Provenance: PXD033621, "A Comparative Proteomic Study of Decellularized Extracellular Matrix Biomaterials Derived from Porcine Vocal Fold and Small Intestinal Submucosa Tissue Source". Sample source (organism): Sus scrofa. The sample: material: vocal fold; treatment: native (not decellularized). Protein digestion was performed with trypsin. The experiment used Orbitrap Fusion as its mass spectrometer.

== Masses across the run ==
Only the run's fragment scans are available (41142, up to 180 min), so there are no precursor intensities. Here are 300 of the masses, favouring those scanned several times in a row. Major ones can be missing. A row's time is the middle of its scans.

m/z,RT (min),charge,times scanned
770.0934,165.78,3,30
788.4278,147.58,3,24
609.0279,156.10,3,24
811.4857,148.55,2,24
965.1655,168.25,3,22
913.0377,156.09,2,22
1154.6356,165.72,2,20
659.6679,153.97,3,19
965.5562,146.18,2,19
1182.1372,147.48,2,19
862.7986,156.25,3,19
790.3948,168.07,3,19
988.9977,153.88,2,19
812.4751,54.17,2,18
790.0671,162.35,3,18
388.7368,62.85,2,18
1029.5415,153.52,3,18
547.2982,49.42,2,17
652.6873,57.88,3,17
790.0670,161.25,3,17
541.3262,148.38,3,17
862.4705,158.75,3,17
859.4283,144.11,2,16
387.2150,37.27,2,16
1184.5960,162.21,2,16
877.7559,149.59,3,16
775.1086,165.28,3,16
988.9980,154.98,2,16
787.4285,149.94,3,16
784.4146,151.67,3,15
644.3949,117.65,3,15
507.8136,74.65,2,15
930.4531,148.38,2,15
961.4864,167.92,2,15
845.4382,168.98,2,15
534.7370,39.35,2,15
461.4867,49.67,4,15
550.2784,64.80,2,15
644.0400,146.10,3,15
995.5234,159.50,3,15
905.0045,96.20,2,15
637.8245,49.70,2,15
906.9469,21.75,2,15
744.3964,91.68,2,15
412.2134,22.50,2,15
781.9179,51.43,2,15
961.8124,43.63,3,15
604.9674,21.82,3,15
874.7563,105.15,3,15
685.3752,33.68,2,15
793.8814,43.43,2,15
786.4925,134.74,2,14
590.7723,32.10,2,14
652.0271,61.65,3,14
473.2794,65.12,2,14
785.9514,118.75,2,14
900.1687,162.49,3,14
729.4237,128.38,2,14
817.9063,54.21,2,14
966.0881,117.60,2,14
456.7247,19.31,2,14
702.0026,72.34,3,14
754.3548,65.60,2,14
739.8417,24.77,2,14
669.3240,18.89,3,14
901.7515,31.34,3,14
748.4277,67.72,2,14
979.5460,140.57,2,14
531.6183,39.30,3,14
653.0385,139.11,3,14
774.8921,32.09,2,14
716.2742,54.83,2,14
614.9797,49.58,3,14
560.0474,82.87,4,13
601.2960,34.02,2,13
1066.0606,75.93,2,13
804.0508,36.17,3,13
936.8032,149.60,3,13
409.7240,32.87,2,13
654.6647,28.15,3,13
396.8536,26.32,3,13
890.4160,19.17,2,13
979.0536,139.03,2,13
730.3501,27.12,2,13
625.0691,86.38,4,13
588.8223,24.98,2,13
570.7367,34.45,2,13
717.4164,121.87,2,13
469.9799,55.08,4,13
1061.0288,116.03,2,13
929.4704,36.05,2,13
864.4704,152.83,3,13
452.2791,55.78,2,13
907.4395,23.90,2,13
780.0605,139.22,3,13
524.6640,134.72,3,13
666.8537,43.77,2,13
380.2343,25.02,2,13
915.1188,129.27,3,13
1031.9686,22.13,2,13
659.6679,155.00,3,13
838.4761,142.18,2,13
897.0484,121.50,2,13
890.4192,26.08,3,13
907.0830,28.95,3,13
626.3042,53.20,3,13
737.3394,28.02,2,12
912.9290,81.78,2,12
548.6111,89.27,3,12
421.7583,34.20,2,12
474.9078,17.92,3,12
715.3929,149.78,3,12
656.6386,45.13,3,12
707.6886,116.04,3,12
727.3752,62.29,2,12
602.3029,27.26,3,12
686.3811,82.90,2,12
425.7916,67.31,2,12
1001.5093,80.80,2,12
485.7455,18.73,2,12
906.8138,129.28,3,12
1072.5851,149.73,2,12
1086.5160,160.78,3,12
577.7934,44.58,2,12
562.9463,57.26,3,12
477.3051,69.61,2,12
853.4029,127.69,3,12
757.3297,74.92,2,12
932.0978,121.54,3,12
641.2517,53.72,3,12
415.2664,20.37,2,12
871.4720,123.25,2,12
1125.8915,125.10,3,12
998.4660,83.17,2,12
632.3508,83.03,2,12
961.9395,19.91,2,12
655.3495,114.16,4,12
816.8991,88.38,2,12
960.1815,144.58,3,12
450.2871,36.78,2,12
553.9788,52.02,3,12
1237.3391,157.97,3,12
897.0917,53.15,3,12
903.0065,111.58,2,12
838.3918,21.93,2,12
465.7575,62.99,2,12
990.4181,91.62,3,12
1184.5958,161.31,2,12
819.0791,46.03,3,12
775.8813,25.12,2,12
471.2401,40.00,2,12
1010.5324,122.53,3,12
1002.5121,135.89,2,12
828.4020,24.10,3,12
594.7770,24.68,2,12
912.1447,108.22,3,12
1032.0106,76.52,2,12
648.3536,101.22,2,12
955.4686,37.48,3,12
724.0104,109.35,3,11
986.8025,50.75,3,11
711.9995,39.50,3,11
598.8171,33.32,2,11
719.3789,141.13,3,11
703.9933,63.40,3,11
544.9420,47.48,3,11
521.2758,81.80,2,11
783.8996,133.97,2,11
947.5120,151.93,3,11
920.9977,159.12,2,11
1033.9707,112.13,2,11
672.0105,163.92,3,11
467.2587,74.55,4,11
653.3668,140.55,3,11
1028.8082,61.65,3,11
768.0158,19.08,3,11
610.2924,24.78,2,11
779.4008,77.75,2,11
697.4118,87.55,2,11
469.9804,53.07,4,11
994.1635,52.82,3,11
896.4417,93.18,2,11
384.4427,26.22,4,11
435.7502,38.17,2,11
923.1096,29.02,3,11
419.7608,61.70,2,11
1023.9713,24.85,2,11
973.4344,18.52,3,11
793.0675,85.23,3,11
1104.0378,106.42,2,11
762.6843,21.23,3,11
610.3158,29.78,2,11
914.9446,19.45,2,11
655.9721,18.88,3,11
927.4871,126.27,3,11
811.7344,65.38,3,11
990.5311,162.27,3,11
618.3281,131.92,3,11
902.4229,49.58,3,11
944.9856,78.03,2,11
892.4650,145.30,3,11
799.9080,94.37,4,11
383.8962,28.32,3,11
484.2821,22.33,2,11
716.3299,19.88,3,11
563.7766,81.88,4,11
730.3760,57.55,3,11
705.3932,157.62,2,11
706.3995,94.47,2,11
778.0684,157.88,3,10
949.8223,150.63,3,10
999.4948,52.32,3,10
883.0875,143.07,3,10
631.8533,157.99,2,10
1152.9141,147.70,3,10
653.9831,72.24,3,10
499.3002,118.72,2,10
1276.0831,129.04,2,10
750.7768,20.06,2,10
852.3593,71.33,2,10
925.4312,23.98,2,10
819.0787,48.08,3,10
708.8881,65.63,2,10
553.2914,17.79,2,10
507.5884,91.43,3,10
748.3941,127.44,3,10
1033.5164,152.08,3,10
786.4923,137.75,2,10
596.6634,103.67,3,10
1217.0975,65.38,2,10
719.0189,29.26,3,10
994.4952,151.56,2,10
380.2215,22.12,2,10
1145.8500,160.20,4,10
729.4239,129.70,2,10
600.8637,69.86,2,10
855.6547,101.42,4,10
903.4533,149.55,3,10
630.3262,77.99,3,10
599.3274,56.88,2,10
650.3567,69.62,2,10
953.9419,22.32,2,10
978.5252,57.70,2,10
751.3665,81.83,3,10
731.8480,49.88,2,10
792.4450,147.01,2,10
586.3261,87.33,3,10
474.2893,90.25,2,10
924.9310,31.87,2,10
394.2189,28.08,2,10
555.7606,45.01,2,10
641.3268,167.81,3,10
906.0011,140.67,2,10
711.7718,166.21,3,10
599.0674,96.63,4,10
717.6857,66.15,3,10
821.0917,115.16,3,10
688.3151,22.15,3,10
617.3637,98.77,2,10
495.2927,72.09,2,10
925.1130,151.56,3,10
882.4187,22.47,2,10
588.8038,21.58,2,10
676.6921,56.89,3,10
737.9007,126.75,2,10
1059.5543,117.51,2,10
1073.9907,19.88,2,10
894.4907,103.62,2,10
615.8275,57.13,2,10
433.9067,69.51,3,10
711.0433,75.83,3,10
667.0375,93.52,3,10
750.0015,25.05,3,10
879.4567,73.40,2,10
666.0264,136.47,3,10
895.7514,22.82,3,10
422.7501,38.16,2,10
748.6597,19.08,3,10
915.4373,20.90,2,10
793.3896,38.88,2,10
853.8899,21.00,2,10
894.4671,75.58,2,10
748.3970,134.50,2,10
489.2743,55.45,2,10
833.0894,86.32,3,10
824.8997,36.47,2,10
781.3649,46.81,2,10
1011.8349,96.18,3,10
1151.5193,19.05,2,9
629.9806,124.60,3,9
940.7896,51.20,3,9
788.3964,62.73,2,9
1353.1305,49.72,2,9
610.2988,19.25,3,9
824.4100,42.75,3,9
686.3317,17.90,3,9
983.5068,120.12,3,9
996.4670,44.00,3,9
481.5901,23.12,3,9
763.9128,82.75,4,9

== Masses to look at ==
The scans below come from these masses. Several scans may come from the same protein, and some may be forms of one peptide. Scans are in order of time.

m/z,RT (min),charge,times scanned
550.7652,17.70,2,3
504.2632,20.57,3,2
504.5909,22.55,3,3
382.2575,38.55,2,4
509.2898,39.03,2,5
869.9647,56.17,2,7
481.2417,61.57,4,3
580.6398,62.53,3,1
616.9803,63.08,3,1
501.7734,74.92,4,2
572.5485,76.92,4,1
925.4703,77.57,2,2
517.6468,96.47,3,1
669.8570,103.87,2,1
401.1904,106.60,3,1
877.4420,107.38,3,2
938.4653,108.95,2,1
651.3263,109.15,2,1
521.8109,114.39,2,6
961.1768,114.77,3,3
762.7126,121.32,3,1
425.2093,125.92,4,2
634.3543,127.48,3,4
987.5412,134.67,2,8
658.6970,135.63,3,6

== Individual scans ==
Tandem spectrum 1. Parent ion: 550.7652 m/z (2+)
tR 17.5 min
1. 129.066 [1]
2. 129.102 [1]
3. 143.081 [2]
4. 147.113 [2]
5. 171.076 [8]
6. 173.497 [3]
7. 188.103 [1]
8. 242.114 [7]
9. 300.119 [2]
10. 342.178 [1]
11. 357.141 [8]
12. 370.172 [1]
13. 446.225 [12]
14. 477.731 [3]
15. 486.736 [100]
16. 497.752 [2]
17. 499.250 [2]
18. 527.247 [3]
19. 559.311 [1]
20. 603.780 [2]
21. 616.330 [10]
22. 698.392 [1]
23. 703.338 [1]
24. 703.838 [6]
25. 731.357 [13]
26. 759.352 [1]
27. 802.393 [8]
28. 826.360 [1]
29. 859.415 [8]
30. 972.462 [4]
Peptide candidates:
1. QPHPGGDHAGK, probability 0.90
Protein: Dihydropteridine reductase (A0A8D1LGS3)
Identified fragments: internal AG = 129.066 | y1-H2O = 129.102 | y1 = 147.113 | y10-H2O++ = 477.731 | y10++ = 486.736 | b8 = 826.360 | y10 = 972.462

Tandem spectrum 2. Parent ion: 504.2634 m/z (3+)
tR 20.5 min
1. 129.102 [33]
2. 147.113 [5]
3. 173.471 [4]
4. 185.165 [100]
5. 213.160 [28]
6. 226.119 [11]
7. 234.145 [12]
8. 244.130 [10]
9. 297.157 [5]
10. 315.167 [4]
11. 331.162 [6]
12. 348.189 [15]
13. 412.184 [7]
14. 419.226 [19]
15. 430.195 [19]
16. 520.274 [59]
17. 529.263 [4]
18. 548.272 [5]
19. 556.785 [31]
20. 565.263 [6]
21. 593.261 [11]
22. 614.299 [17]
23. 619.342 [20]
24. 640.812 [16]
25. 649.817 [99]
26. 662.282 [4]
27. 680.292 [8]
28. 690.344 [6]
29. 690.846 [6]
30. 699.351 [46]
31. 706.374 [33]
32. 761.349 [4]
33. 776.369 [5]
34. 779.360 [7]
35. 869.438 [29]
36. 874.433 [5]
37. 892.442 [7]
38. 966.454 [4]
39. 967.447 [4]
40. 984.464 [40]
Peptide candidates:
1. IVADKDYSVTANSK, probability 0.99
Protein: L-lactate dehydrogenase B chain (LDHB, P00336)
Identified fragments: y1-H2O = 129.102 | y1 = 147.113 | a2 = 185.165 | b2 = 213.160 | y2 = 234.145 | internal DK = 244.130 | internal ADK = 315.167 | y3-NH3 = 331.162 | y3 = 348.189 | y4 = 419.226 | internal ADKD = 430.195 | y5 = 520.274 | y10-NH3++ = 548.272 | y10++ = 556.785 | y11++ = 614.299 | y6 = 619.342 | y12-H2O++ = 640.812 | y12++ = 649.817 | y13-H2O++ = 690.344 | y13-H2O++ iso1 = 690.846 | y13++ = 699.351 | y7 = 706.374 | y8 = 869.438 | b8-H2O = 874.433 | b8 = 892.442 | y9-H2O = 966.454 | y9-NH3 = 967.447 | y9 = 984.464

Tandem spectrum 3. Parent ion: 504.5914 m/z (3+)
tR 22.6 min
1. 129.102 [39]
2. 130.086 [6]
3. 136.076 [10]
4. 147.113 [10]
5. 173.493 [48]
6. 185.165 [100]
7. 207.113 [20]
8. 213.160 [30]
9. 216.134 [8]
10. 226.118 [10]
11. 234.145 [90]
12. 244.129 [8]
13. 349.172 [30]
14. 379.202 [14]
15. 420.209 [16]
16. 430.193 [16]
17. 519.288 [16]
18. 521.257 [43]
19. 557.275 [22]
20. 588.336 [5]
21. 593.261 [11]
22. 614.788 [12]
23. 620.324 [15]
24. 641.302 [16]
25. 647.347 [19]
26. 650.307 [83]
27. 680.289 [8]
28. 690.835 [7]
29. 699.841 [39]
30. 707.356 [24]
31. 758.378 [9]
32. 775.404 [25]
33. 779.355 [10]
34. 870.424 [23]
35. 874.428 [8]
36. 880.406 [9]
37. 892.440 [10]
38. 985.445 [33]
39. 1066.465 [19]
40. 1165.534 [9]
Against scan 2, this peptide measures about 0.98 Da heavier. Shared peaks include scan 2's b2, b8, y1 and y2. Shifted by that mass: scan 2's y3 to 349.172, y4 to 420.209, y5 to 521.257, y6 to 620.324, y7 to 707.356.
Peptide candidates:
1. IVADKDYSVTAN[Deamidated]SK, probability 0.99
Protein: L-lactate dehydrogenase B chain (LDHB, P00336)
Identified fragments: y1-H2O = 129.102 | y1-NH3 = 130.086 | immonium Y = 136.076 | y1 = 147.113 | a2 = 185.165 | b2 = 213.160 | y2-H2O = 216.134 | y2 = 234.145 | internal DK = 244.129 | y3 = 349.172 | y4 = 420.209 | internal ADKD = 430.193 | y5 = 521.257 | y10++ = 557.275 | y11++ = 614.788 | y6 = 620.324 | y12-H2O++ = 641.302 | y12++ = 650.307 | y13-H2O++ = 690.835 | y13++ = 699.841 | y7 = 707.356 | y8 = 870.424 | b8-H2O = 874.428 | b8 = 892.440 | y9 = 985.445

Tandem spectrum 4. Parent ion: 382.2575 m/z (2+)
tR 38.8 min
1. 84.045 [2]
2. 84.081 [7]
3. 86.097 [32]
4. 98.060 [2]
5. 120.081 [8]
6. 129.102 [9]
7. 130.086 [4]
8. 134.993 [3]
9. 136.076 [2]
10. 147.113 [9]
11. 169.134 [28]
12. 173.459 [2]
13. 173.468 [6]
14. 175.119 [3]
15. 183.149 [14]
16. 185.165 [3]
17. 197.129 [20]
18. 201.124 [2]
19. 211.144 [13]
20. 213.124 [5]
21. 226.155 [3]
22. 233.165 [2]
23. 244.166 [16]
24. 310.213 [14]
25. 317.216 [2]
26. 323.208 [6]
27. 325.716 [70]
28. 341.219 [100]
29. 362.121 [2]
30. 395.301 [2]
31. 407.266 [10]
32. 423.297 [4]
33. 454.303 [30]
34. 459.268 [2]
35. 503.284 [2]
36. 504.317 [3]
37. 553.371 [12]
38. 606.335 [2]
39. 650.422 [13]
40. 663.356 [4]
Peptide candidates:
1. LPVLPPK, probability 0.98
Protein: Mimecan (OGN, A0A8D0X3E2)
Identified fragments: immonium K-NH3 = 84.081 | immonium L/I = 86.097 | y1-H2O = 129.102 | y1-NH3 = 130.086 | y1 = 147.113 | internal PV-CO = 169.134 | a2 = 183.149 | internal PV = 197.129 | b2 = 211.144 | y2-H2O = 226.155 | y2 = 244.166 | b3 = 310.213 | y3-H2O = 323.208 | y6++ = 325.716 | y3 = 341.219 | a4 = 395.301 | internal PVLP = 407.266 | b4 = 423.297 | y4 = 454.303 | internal PVLPP = 504.317 | y5 = 553.371 | y6 = 650.422

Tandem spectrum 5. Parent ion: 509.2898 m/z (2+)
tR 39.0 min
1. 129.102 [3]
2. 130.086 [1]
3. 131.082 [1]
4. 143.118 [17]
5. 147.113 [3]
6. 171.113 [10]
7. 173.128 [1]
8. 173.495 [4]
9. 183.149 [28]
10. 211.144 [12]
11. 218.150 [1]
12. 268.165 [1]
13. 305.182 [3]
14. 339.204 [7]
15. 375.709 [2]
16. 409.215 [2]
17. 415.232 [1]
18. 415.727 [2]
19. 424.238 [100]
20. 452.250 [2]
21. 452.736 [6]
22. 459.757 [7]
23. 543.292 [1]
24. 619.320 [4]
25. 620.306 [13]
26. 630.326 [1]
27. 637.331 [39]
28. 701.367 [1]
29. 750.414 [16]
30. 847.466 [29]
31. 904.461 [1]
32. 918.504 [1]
Peptide candidates:
1. VAPIQGFSAK, probability 0.99
Protein: Cytochrome c oxidase subunit 4 (COX4I1, A0A5G2QPD2)
Identified fragments: y1-H2O = 129.102 | y1-NH3 = 130.086 | a2 = 143.118 | y1 = 147.113 | b2 = 171.113 | internal PI-CO = 183.149 | internal PI = 211.144 | y2 = 218.150 | b3 = 268.165 | y3 = 305.182 | internal PIQ = 339.204 | y7++ = 375.709 | y8-H2O++ = 415.232 | y8-NH3++ = 415.727 | y8++ = 424.238 | y4 = 452.250 | y9++ = 459.757 | internal PIQGF = 543.292 | y6-H2O = 619.320 | y6-NH3 = 620.306 | internal PIQGFS = 630.326 | y6 = 637.331 | y7 = 750.414 | y8 = 847.466 | y9 = 918.504

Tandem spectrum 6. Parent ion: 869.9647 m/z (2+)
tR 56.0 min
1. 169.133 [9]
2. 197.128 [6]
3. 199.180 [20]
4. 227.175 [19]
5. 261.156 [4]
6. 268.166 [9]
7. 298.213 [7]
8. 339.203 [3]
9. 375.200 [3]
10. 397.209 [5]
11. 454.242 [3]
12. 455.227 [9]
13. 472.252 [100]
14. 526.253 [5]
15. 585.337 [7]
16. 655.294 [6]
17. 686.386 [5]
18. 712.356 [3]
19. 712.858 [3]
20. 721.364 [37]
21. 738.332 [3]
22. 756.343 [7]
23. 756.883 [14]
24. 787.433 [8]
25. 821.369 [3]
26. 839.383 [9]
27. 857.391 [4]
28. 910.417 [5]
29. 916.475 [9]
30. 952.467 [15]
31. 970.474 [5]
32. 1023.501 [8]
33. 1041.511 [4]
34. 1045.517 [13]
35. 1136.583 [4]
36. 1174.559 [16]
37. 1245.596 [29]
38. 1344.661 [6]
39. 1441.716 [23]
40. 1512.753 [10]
Peptide candidates:
1. LIAPVAEEETTIPNNK, probability 0.99
Protein: L-lactate dehydrogenase B chain (LDHB, P00336)
Identified fragments: internal PV-CO = 169.133 | internal PV = 197.128 | a2 = 199.180 | b2 = 227.175 | y2 = 261.156 | internal APV = 268.166 | b3 = 298.213 | internal APVA = 339.203 | y3 = 375.200 | internal PVAE = 397.209 | y4-H2O = 454.242 | y4-NH3 = 455.227 | y4 = 472.252 | internal PVAEE = 526.253 | y5 = 585.337 | internal PVAEEE = 655.294 | y6 = 686.386 | y13-H2O++ = 712.356 | y13-H2O++ iso1 = 712.858 | y13++ = 721.364 | y14++ = 756.883 | y7 = 787.433 | y8 = 916.475 | y9 = 1045.517 | b11-H2O = 1136.583 | y10 = 1174.559 | y11 = 1245.596 | y12 = 1344.661 | y13 = 1441.716 | y14 = 1512.753

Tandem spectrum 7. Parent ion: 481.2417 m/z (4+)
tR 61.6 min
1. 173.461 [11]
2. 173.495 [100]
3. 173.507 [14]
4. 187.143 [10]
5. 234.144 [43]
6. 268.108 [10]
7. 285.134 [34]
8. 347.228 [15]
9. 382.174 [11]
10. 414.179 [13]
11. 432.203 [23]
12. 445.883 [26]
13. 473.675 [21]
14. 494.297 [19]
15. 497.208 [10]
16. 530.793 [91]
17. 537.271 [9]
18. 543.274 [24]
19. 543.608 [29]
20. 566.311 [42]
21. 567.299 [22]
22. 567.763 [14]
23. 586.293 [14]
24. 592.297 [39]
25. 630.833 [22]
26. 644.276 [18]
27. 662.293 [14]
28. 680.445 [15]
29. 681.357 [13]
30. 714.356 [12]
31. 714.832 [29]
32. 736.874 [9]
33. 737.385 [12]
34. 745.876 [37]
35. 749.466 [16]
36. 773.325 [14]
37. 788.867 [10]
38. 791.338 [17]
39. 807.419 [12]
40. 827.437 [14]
Peptide candidates:
1. FFHETEAPRPTDFLSK, probability 0.99
Protein: NADH dehydrogenase [ubiquinone] 1 alpha subcomplex subunit 6 (A0A8D1W6V0)
Identified fragments: y2 = 234.144 | internal FH = 285.134 | y3 = 347.228 | internal FHE = 414.179 | b3 = 432.203 | y4 = 494.297 | y9++ = 530.793 | y14+++ = 543.274 | y14+++ iso1 = 543.608 | y10++ = 566.311 | y15+++ = 592.297 | y11++ = 630.833 | b5-H2O = 644.276 | b5 = 662.293 | y12++ = 681.357 | internal PRPTDF = 714.356 | b12++ = 714.832 | y13-H2O++ = 736.874 | y13++ = 745.876 | b6-H2O = 773.325 | b6 = 791.338 | y7 = 807.419

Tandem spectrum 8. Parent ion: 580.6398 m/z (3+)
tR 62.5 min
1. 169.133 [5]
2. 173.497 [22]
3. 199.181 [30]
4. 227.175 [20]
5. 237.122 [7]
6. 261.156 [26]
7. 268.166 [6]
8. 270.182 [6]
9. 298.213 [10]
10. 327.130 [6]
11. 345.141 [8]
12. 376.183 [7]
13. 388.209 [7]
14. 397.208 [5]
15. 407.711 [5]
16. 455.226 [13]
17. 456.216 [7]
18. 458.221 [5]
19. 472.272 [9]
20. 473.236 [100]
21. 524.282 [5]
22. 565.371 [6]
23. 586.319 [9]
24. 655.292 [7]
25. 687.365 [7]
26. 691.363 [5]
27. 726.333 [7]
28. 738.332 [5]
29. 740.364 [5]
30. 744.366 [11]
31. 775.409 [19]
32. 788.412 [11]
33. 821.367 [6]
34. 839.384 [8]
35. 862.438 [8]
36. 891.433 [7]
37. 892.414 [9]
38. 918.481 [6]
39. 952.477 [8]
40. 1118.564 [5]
Relative to scan 6, the neutral mass is about 0.98 Da heavier. The peaks in common include that scan's b2, b3 and y2. Moved by the same mass: scan 6's y3 to 376.183, y4 to 473.236, y5 to 586.319, y6 to 687.365, y7 to 788.412.
Peptide candidates:
1. LIAPVAEEETTIPN[Deamidated]NK, probability 0.90
2. LIAPVAEEETTIPNN[Deamidated]K, probability 0.05
Protein: L-lactate dehydrogenase B chain (LDHB, P00336)
Identified fragments (best match): a2 = 199.181 | b2 = 227.175 | y4++ = 237.122 | y2 = 261.156 | internal APV = 268.166 | b3 = 298.213 | internal PN[Deamidated]N = 327.130 | y3 = 376.183 | internal PVAE = 397.208 | y4-H2O = 455.226 | y4 = 473.236 | b6 = 565.371 | y5 = 586.319 | internal PVAEEE = 655.292 | y6 = 687.365 | y7 = 788.412

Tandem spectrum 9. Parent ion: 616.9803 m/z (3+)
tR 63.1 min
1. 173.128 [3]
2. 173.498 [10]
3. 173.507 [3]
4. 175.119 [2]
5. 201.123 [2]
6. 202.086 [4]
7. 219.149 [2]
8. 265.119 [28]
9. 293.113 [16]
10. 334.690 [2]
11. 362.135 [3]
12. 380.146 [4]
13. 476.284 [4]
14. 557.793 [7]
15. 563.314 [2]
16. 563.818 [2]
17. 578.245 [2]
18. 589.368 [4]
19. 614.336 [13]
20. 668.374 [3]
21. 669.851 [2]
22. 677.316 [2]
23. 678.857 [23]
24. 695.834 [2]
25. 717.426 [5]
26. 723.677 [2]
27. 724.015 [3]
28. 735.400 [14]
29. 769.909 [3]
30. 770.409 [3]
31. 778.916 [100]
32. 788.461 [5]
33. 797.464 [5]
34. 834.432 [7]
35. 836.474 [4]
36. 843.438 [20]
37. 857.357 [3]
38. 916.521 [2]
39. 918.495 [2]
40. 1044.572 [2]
Peptide candidates:
1. YESLELC[Carboxymethyl]RPVLQQGR, probability 0.99
Protein: Clathrin heavy chain (CLTC, A0A8D1AA85)
Identified fragments: internal SL-CO = 173.128 | y1 = 175.119 | internal SL = 201.123 | a2 = 265.119 | b2 = 293.113 | b3-H2O = 362.135 | b3 = 380.146 | y9++ = 557.793 | y10++ = 614.336 | y11-H2O++ = 669.851 | y11++ = 678.857 | y12++ = 735.400 | y13-H2O++ = 769.909 | y13-NH3++ = 770.409 | y13++ = 778.916 | y7 = 797.464 | y14-H2O++ = 834.432 | y14++ = 843.438

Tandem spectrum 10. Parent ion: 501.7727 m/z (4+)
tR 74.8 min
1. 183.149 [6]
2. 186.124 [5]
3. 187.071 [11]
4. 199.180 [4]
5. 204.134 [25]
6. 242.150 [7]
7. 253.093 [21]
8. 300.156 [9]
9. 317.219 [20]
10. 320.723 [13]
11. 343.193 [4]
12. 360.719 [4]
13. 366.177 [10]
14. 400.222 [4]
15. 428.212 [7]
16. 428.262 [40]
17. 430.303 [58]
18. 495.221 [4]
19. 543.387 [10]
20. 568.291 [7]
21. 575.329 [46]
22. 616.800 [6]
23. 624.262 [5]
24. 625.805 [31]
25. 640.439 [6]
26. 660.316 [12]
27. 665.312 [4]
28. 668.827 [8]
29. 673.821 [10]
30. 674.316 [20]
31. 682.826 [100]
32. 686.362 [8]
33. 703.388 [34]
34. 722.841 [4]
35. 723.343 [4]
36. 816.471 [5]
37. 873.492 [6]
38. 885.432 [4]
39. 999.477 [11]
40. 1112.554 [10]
Peptide candidates:
1. DHIEEIRLEDNPIILGK, probability 0.99
Protein: Mimecan (OGN, A0A8D0X3E2)
Identified fragments: y2-H2O = 186.124 | y2 = 204.134 | b2 = 253.093 | y3 = 317.219 | y6++ = 320.723 | b3 = 366.177 | y4 = 430.303 | b4 = 495.221 | y5 = 543.387 | b9++ = 568.291 | b10-H2O++ = 616.800 | b5 = 624.262 | b10++ = 625.805 | y6 = 640.439 | b11-H2O++ = 673.821 | b11-NH3++ = 674.316 | b11++ = 682.826 | b12-NH3++ = 722.841 | b12-NH3++ iso1 = 723.343

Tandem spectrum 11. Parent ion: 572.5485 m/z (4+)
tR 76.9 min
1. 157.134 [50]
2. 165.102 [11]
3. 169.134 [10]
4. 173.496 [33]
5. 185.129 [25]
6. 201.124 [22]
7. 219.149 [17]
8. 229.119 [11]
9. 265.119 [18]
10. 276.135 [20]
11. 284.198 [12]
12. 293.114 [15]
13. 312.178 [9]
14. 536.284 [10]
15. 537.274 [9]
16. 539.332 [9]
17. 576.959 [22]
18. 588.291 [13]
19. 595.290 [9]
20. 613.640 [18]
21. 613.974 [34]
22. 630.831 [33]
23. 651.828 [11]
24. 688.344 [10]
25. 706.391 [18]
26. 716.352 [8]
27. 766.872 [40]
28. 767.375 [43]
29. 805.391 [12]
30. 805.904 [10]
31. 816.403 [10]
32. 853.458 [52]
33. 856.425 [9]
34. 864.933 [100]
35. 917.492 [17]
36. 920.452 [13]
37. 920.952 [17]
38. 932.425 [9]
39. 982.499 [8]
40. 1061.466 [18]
Peptide candidates:
1. ALVFQPVTELKEQTDFEHR, probability 0.99
Protein: ATP-dependent 6-phosphofructokinase, muscle type (PFKM, Q2HYU2)
Identified fragments: a2 = 157.134 | b2 = 185.129 | internal VT = 201.124 | internal FQ = 276.135 | b3 = 284.198 | y2 = 312.178 | y14+++ = 576.959 | y4 = 588.291 | y9++ = 595.290 | y10++ = 651.828 | y11++ = 716.352 | y12++ = 766.872 | y12++ iso1 = 767.375 | y13++ = 816.403 | y14-NH3++ = 856.425 | y14++ = 864.933 | y15-NH3++ = 920.452 | y15-NH3++ iso1 = 920.952 | y7 = 932.425 | y8 = 1061.466
Probably co-isolated: YEFGIFNQK [z=2] - b2 = 293.114 | y4 = 536.284 | y6 = 706.391 | y7 = 853.458 | y8 = 982.499

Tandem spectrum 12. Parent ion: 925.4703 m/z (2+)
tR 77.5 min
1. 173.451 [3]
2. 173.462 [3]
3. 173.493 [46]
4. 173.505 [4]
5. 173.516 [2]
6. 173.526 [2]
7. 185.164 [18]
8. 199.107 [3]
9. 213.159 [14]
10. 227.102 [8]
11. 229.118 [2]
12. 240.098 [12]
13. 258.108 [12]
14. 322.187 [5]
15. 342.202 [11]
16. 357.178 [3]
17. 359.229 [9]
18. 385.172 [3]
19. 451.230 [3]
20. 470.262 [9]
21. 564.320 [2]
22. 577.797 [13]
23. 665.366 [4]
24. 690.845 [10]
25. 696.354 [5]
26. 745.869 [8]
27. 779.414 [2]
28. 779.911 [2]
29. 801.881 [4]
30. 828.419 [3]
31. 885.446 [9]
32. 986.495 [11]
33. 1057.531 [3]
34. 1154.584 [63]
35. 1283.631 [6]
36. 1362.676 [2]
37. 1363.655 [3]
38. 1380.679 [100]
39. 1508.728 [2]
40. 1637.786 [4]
Peptide candidates:
1. LVEQPEPATGYTLEFR, probability 0.99
Protein: Fascin (FSCN1, A0A4X1TNB7)
Identified fragments: a2 = 185.164 | internal PE-CO = 199.107 | b2 = 213.159 | internal PE = 227.102 | internal VE = 229.118 | internal EQ-H2O = 240.098 | internal EQ = 258.108 | y2 = 322.187 | b3 = 342.202 | internal VEQ = 357.178 | y3 = 451.230 | b4 = 470.262 | y4 = 564.320 | y10++ = 577.797 | y5 = 665.366 | y12++ = 690.845 | b6 = 696.354 | y13-H2O++ = 745.869 | y6 = 828.419 | y7 = 885.446 | y8 = 986.495 | y9 = 1057.531 | y10 = 1154.584 | y11 = 1283.631 | y12-H2O = 1362.676 | y12-NH3 = 1363.655 | y12 = 1380.679 | y13 = 1508.728 | y14 = 1637.786

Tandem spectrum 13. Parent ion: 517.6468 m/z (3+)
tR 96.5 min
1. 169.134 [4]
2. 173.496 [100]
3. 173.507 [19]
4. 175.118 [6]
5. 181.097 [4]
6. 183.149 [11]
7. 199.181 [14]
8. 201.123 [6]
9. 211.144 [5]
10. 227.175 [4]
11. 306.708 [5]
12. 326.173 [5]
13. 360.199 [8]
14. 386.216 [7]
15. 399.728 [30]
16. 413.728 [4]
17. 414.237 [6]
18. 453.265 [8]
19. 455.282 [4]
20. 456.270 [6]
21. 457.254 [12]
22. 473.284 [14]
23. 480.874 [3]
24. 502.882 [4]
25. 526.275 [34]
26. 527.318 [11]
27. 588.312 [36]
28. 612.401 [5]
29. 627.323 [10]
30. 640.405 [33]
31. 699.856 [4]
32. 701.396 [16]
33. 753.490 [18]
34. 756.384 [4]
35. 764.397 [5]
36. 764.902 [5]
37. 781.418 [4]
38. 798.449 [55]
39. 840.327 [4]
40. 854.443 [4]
Peptide candidates:
1. GKDILILPLDLANR, probability 0.99
Protein: Dehydrogenase/reductase 7 (DHRS7, A0A4X1W7G7)
Identified fragments: y1 = 175.118 | internal LP-CO = 183.149 | internal IL-CO = 199.181 | internal LP = 211.144 | internal IL = 227.175 | internal PLD = 326.173 | y3 = 360.199 | y7++ = 399.728 | b4 = 414.237 | y8++ = 456.270 | y4 = 473.284 | b5 = 527.318 | y5 = 588.312 | b6 = 640.405 | y6 = 701.396 | b7 = 753.490 | y7-NH3 = 781.418 | y7 = 798.449

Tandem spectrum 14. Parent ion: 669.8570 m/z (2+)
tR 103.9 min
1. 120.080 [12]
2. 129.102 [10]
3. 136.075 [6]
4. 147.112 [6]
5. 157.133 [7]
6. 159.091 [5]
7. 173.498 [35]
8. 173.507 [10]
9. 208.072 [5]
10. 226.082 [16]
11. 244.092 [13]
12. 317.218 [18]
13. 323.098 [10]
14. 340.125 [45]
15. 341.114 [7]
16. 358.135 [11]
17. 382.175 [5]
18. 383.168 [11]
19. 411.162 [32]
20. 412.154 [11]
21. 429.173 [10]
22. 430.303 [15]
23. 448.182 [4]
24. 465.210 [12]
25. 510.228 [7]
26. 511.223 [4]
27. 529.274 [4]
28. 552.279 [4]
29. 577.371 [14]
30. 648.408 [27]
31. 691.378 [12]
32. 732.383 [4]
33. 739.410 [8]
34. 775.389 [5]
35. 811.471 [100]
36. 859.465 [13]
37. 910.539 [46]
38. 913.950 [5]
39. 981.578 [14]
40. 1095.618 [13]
Peptide candidates:
1. ENNAVYAFLGLK, probability 0.99
Protein: SH3 domain-binding glutamic acid-rich-like protein 1 (A0A8D1KWS4)
Identified fragments: immonium F = 120.080 | y1-H2O = 129.102 | immonium Y = 136.075 | y1 = 147.112 | b2-H2O = 226.082 | b2 = 244.092 | y3 = 317.218 | b3-H2O = 340.125 | b3 = 358.135 | internal YAF = 382.175 | b4-H2O = 411.162 | b4 = 429.173 | y4 = 430.303 | b5-H2O = 510.228 | y5 = 577.371 | y6 = 648.408 | y7 = 811.471 | y8 = 910.539 | y9 = 981.578 | y10 = 1095.618

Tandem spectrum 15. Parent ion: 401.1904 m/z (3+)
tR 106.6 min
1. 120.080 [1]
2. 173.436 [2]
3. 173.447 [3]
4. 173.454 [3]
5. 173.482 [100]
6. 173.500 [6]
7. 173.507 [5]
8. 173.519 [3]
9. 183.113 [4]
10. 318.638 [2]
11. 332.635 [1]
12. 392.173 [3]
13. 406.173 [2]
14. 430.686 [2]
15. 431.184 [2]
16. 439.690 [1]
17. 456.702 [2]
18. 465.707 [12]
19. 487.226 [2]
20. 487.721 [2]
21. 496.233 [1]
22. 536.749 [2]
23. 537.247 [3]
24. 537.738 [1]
Peptide candidates:
1. SEETLDEGPPK, probability 0.60
2. other, probability 0.40
Protein: peptidylprolyl isomerase (FKBP3, A0A8D1UXN8), if the peptide is right
Identified fragments: no ion series assigned

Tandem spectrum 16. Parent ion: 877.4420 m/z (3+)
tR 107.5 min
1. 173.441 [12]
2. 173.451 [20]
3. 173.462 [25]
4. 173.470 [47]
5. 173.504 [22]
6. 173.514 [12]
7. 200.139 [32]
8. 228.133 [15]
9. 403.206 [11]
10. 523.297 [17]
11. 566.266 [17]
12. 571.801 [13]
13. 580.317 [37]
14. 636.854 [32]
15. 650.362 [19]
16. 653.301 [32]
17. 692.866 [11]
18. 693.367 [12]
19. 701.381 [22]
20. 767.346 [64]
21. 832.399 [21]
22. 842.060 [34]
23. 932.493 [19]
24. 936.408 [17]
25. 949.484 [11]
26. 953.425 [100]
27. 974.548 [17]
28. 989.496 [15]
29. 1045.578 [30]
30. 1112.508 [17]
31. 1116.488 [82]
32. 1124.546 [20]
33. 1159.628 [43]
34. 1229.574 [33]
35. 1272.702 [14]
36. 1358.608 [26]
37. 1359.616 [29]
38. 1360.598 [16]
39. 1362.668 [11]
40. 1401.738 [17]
Peptide candidates:
1. NIITHAPNLANIELYWNSYNNR, probability 0.99
Protein: Protein NDRG2 (NDRG2, A0A4X1UXH8)
Identified fragments: a2 = 200.139 | b2 = 228.133 | y3 = 403.206 | b10++ = 523.297 | y4 = 566.266 | b11-NH3++ = 571.801 | b11++ = 580.317 | b12++ = 636.854 | b6 = 650.362 | y5 = 653.301 | b13-NH3++ = 692.866 | b13-NH3++ iso1 = 693.367 | b13++ = 701.381 | y6 = 767.346 | b16++ = 932.493 | y7-NH3 = 936.408 | y7 = 953.425 | b9 = 974.548 | b17++ = 989.496 | b10 = 1045.578 | y8 = 1116.488 | b11 = 1159.628 | y9 = 1229.574 | b12 = 1272.702 | y10 = 1358.608 | y10 iso1 = 1359.616 | b13 = 1401.738

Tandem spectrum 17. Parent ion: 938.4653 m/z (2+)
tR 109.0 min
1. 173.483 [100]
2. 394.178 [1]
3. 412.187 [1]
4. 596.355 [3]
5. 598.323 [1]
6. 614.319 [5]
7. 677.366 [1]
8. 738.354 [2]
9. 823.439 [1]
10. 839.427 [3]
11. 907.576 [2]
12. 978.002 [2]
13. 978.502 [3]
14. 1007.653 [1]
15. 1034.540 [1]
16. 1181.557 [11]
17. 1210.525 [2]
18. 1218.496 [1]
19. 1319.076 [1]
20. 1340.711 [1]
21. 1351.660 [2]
Peptide candidates:
1. YFTLGLPTGSTPLGC[Carboxymethyl]YK, probability 0.90
Protein: Glucosamine-6-phosphate isomerase (YIPF7, A0A8D1J2Z2)
Identified fragments: b3-H2O = 394.178 | b3 = 412.187 | b6-H2O = 677.366 | y6 = 738.354 | y11 = 1181.557 | y13 = 1351.660

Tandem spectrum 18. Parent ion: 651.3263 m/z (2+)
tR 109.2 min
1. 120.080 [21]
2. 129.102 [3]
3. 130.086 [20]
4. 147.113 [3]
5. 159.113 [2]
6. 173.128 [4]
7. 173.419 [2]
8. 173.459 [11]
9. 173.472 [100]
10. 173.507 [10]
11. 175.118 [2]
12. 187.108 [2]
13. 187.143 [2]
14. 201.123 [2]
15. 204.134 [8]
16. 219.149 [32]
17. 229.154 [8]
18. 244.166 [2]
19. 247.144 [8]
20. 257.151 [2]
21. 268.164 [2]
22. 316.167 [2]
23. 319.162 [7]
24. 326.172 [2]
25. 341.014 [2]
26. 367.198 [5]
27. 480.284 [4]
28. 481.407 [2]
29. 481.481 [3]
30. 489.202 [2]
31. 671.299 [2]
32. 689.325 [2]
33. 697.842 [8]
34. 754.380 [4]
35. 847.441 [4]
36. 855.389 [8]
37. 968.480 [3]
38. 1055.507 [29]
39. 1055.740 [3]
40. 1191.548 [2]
Peptide candidates:
1. FVSLC[Carboxymethyl]DVLYGK, probability 0.99
Protein: ADP-ribosyl cyclase/cyclic ADP-ribose hydrolase (A0A8D0U5Z8)
Identified fragments: immonium F = 120.080 | y1-H2O = 129.102 | y1-NH3 = 130.086 | y1 = 147.113 | internal SL-CO = 173.128 | y2-NH3 = 187.108 | internal SL = 201.123 | y2 = 204.134 | a2 = 219.149 | b2 = 247.144 | b3-H2O = 316.167 | y3 = 367.198 | y4 = 480.284 | internal LC[Carboxymethyl]DV = 489.202 | y7 = 855.389 | y8 = 968.480 | y9 = 1055.507

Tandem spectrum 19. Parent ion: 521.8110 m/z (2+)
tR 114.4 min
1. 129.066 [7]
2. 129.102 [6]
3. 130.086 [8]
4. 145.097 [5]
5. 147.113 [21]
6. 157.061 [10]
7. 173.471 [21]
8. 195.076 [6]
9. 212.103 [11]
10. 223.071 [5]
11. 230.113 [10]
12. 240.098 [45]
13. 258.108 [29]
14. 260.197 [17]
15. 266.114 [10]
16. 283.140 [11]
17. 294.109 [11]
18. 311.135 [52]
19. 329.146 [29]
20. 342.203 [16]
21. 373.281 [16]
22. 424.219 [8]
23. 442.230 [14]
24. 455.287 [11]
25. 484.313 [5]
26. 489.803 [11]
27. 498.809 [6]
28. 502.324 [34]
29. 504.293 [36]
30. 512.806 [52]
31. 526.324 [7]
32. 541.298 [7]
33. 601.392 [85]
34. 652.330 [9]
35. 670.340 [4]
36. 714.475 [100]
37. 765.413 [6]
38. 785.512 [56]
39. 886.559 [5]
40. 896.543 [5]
Peptide candidates:
1. ALEQVELLK, probability 0.50
2. ALEVQELLK, probability 0.25
3. other, probability 0.25
Identified fragments (best match): y1-H2O = 129.102 | y1-NH3 = 130.086 | y1 = 147.113 | y2 = 260.197 | internal VEL = 342.203 | y3 = 373.281 | b4-H2O = 424.219 | b4 = 442.230 | internal VELL = 455.287 | y4-H2O = 484.313 | y4 = 502.324 | precursor-H2O++ = 512.806 | b5 = 541.298 | y5 = 601.392 | b6-H2O = 652.330 | b6 = 670.340 | b7-H2O = 765.413

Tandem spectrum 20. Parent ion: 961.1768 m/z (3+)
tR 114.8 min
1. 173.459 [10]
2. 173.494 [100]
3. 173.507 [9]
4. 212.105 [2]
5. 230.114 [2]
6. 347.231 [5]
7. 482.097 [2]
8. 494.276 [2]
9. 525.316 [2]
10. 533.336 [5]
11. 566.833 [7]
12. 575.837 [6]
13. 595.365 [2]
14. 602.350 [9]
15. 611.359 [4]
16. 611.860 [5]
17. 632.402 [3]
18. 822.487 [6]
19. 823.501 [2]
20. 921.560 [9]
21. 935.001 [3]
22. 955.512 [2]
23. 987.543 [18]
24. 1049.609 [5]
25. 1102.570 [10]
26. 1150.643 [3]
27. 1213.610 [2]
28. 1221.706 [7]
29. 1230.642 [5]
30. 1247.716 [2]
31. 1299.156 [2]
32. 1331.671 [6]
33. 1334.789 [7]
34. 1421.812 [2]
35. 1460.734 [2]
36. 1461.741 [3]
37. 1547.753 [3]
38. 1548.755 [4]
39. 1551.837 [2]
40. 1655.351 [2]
Peptide candidates:
1. RPLIDQVVQTALSETQDPEEVSVTVK, probability 0.99
Protein: Clathrin heavy chain (CLTC, A0A8D1AA85)
Identified fragments: internal QT-H2O = 212.105 | internal QT = 230.114 | y3 = 347.231 | y9++ = 494.276 | b9++ = 525.316 | y5 = 533.336 | b10-H2O++ = 566.833 | b10++ = 575.837 | b5 = 595.365 | b11-H2O++ = 602.350 | b11++ = 611.359 | b11++ iso1 = 611.860 | y6 = 632.402 | b7 = 822.487 | b8 = 921.560 | precursor-NH3+++ = 955.512 | y9 = 987.543 | b9 = 1049.609 | y10 = 1102.570 | y11-NH3 = 1213.610 | b11 = 1221.706 | y11 = 1230.642 | y12 = 1331.671 | b12 = 1334.789 | b13 = 1421.812 | y13 = 1460.734 | y13 iso1 = 1461.741 | y14 = 1547.753 | y14 iso1 = 1548.755

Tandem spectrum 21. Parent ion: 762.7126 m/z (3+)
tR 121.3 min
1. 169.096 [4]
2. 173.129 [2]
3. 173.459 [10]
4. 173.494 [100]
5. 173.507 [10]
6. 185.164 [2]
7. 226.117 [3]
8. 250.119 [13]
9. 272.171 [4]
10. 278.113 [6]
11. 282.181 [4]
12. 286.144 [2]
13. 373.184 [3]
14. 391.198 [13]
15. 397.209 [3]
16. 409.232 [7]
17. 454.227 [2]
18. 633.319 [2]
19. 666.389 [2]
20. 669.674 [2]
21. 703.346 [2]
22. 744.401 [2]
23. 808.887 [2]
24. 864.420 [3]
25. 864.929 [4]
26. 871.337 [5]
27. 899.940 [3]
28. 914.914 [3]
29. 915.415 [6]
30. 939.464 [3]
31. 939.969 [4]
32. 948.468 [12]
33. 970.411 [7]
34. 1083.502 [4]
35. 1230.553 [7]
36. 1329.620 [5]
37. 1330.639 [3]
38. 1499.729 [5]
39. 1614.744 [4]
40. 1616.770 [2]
Peptide candidates:
1. NYLPAIN[Deamidated]GIVFLVDC[Carboxymethyl]ADHPR, probability 0.98
Protein: Small COPII coat GTPase SAR1A (SAR1A, Q52NJ3)
Identified fragments: a2 = 250.119 | y2 = 272.171 | b2 = 278.113 | internal LPA = 282.181 | b3-H2O = 373.184 | b3 = 391.198 | internal PAIN[Deamidated] = 397.209 | y3 = 409.232 | internal PAIN[Deamidated]G = 454.227 | y15++ = 864.420 | y15++ iso1 = 864.929 | y7 = 871.337 | y16++ = 899.940 | y17-H2O++ = 939.464 | y17-H2O++ iso1 = 939.969 | y17++ = 948.468 | y8 = 970.411 | y10 = 1230.553 | y11 = 1329.620 | y13 = 1499.729 | y14 = 1614.744

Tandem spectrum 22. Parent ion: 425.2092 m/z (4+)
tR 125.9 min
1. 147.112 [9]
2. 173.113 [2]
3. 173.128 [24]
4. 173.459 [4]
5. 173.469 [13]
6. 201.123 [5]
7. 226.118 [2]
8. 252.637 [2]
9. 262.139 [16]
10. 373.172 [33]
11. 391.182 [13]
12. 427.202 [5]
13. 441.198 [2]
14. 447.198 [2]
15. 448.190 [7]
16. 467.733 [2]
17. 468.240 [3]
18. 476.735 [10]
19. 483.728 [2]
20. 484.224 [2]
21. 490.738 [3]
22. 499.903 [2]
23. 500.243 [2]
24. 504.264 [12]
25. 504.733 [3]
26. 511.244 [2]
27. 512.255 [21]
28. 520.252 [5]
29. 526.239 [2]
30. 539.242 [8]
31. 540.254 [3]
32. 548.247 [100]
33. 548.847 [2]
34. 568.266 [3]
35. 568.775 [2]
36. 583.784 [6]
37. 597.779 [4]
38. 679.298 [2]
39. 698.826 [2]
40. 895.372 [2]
Peptide candidates:
1. SLTDELALVDVLEDK plus a calcium ion in place of two protons (+37.947 Da), site not determined, probability 0.90
Protein: L-lactate dehydrogenase B chain (LDHB, P00336)
Identified fragments: y1 = 147.112 | a2 = 173.128 | b2 = 201.123 | y4++ = 252.637 | y2 = 262.139 | y3-H2O = 373.172 | y3 = 391.182 | y4 = 504.264 | y9-H2O++ = 511.244 | y9++ = 520.252 | y12++ = 698.826

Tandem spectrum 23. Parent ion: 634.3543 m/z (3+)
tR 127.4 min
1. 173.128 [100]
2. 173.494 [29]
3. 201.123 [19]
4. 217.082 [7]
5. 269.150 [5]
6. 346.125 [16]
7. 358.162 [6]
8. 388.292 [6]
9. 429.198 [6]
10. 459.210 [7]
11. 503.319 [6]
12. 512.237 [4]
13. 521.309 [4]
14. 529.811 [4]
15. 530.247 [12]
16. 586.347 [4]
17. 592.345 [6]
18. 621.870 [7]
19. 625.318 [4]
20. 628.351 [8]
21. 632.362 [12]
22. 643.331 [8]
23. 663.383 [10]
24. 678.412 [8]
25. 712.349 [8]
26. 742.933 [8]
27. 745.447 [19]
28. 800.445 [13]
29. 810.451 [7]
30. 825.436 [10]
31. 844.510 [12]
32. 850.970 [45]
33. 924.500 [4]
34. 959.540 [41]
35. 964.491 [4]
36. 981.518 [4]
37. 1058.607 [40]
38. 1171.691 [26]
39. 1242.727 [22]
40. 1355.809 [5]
Compared with scan 22, the neutral mass is about 203.23 Da heavier. Recurring here: scan 22's b2. Moved by the same mass, divided by the ion's charge: scan 22's y9++ to 621.870 (y11++ here), y12++ to 800.445 (y14++ here).
Peptide candidates:
1. SLTDELALVDVLEDKLK, probability 0.99
Protein: L-lactate dehydrogenase B chain (LDHB, P00336)
Identified fragments: a2 = 173.128 | b2 = 201.123 | internal TD = 217.082 | internal TDE = 346.125 | internal DEL = 358.162 | y3 = 388.292 | internal DELA = 429.198 | internal LTDE = 459.210 | y4 = 503.319 | y9++ = 529.811 | y10++ = 586.347 | y11++ = 621.870 | precursor-H2O+++ = 628.351 | y5 = 632.362 | y12++ = 678.412 | b7-H2O = 712.349 | y13++ = 742.933 | y6 = 745.447 | y14++ = 800.445 | b8-H2O = 825.436 | y7 = 844.510 | y15++ = 850.970 | b9-H2O = 924.500 | y8 = 959.540 | y9 = 1058.607 | y10 = 1171.691 | y11 = 1242.727 | y12 = 1355.809

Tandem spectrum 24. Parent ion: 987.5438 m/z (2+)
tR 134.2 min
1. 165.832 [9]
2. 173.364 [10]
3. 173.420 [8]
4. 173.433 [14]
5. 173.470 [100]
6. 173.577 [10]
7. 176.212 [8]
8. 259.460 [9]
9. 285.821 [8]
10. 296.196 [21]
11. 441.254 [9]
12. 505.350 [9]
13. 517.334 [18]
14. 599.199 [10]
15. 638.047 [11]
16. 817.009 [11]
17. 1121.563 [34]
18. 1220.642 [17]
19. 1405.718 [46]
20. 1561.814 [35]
Peptide candidates:
1. ITVVGVGQVGMAC[Carboxymethyl]AISILGK, probability 0.90
Protein: L-lactate dehydrogenase B chain (LDHB, P00336)
Identified fragments: b3-H2O = 296.196 | y5 = 517.334 | y11 = 1121.563 | y12 = 1220.642 | y14 = 1405.718 | y16 = 1561.814

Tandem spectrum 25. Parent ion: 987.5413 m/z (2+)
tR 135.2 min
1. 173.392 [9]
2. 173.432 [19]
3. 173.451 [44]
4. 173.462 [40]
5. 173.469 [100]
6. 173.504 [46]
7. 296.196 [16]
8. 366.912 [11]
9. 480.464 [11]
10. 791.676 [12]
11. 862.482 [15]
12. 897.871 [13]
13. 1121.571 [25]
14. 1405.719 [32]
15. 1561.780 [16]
Same precursor as scan 24. Shared peaks include scan 24's y11, y14 and y16.
Peptide candidates:
1. ITVVGVGQVGMAC[Carboxymethyl]AISILGK, probability 0.60
2. other, probability 0.40
Protein: L-lactate dehydrogenase B chain (LDHB, P00336), if the peptide is right
Identified fragments: b3-H2O = 296.196 | y8 = 862.482 | y11 = 1121.571 | y14 = 1405.719 | y16 = 1561.780

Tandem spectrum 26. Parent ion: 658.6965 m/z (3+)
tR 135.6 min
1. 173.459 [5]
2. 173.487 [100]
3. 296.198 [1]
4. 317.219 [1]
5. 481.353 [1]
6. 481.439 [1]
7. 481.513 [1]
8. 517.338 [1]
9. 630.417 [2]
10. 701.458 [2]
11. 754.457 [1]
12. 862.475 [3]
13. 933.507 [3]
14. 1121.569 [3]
Peptide candidates:
1. ITVVGVGQVGMAC[Carboxymethyl]AISILGK, probability 0.90
Protein: L-lactate dehydrogenase B chain (LDHB, P00336)
Identified fragments: b3-H2O = 296.198 | y3 = 317.219 | y5 = 517.338 | y6 = 630.417 | y7 = 701.458 | b8 = 754.457 | y8 = 862.475 | y9 = 933.507 | y11 = 1121.569

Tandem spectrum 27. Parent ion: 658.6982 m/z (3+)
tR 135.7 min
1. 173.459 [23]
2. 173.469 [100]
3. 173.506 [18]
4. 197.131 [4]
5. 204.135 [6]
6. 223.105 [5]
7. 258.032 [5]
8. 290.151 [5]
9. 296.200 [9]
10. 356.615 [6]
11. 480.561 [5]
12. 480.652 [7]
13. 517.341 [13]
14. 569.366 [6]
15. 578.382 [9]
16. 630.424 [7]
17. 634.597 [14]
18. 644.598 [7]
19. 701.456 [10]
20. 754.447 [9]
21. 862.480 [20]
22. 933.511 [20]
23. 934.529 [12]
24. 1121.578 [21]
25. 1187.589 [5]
The same precursor as scan 26 and at about the same time. Recurring here: that scan's b8, y5, y6, y7, y8, y9 and y11.
Peptide candidates:
1. ITVVGVGQVGMAC[Carboxymethyl]AISILGK, probability 0.90
Protein: L-lactate dehydrogenase B chain (LDHB, P00336)
Identified fragments: b2-H2O = 197.131 | y2 = 204.135 | b3-H2O = 296.200 | y5 = 517.341 | b6 = 569.366 | y6 = 630.424 | y7 = 701.456 | b8 = 754.447 | y8 = 862.480 | y9 = 933.511 | y11 = 1121.578

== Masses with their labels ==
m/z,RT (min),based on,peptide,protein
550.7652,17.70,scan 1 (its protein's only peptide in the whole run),QPHPGGDHAGK,Dihydropteridine reductase (A0A8D1LGS3) (rests on one peptide)
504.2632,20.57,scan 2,IVADKDYSVTANSK,LDHB
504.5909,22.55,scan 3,IVADKDYSVTAN[Deamidated]SK,LDHB
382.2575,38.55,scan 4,LPVLPPK,OGN
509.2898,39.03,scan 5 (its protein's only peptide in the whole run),VAPIQGFSAK,COX4I1 (rests on one peptide)
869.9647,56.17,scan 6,LIAPVAEEETTIPNNK,LDHB
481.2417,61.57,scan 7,FFHETEAPRPTDFLSK,NADH dehydrogenase [ubiquinone] 1 alpha subcomplex subunit 6 (A0A8D1W6V0)
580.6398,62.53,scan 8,LIAPVAEEETTIPN[Deamidated]NK (site uncertain),LDHB
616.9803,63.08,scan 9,YESLELC[Carboxymethyl]RPVLQQGR,CLTC
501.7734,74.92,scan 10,DHIEEIRLEDNPIILGK,OGN
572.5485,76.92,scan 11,ALVFQPVTELKEQTDFEHR,PFKM
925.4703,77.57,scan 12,LVEQPEPATGYTLEFR,FSCN1
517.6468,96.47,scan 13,GKDILILPLDLANR,DHRS7
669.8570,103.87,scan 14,ENNAVYAFLGLK,SH3 domain-binding glutamic acid-rich-like protein 1 (A0A8D1KWS4)
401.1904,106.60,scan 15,SEETLDEGPPK (uncertain),"FKBP3, if the peptide is right"
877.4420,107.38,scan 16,NIITHAPNLANIELYWNSYNNR,NDRG2
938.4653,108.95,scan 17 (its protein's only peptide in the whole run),YFTLGLPTGSTPLGC[Carboxymethyl]YK,YIPF7 (rests on one peptide)
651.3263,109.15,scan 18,FVSLC[Carboxymethyl]DVLYGK,ADP-ribosyl cyclase/cyclic ADP-ribose hydrolase (A0A8D0U5Z8)
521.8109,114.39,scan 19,ALEQVELLK (uncertain),-
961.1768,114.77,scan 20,RPLIDQVVQTALSETQDPEEVSVTVK,CLTC
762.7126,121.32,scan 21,NYLPAIN[Deamidated]GIVFLVDC[Carboxymethyl]ADHPR,SAR1A
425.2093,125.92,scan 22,SLTDELALVDVLEDK with a calcium ion in place of two protons (+37.947 Da); the site is not settled,LDHB
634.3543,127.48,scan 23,SLTDELALVDVLEDKLK,LDHB
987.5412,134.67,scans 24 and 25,ITVVGVGQVGMAC[Carboxymethyl]AISILGK,LDHB
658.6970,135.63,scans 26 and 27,ITVVGVGQVGMAC[Carboxymethyl]AISILGK,LDHB

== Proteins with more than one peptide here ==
- Scans 2, 3, 6, 8, 22, 23, 24, 26 and 27: 5 peptides of L-lactate dehydrogenase B chain (LDHB, P00336). These scans cover residues 8-60 and 78-91 of its 334 residues. Scan 25 may belong here too.
- Scans 4 and 10: 2 peptides of Mimecan (OGN, A0A8D0X3E2). These scans cover residues 182-188 and 265-281 of its 298 residues.
- Scans 9 and 20: 2 peptides of Clathrin heavy chain (CLTC, A0A8D1AA85). These scans cover residues 430-444 and 968-993 of its 1688 residues.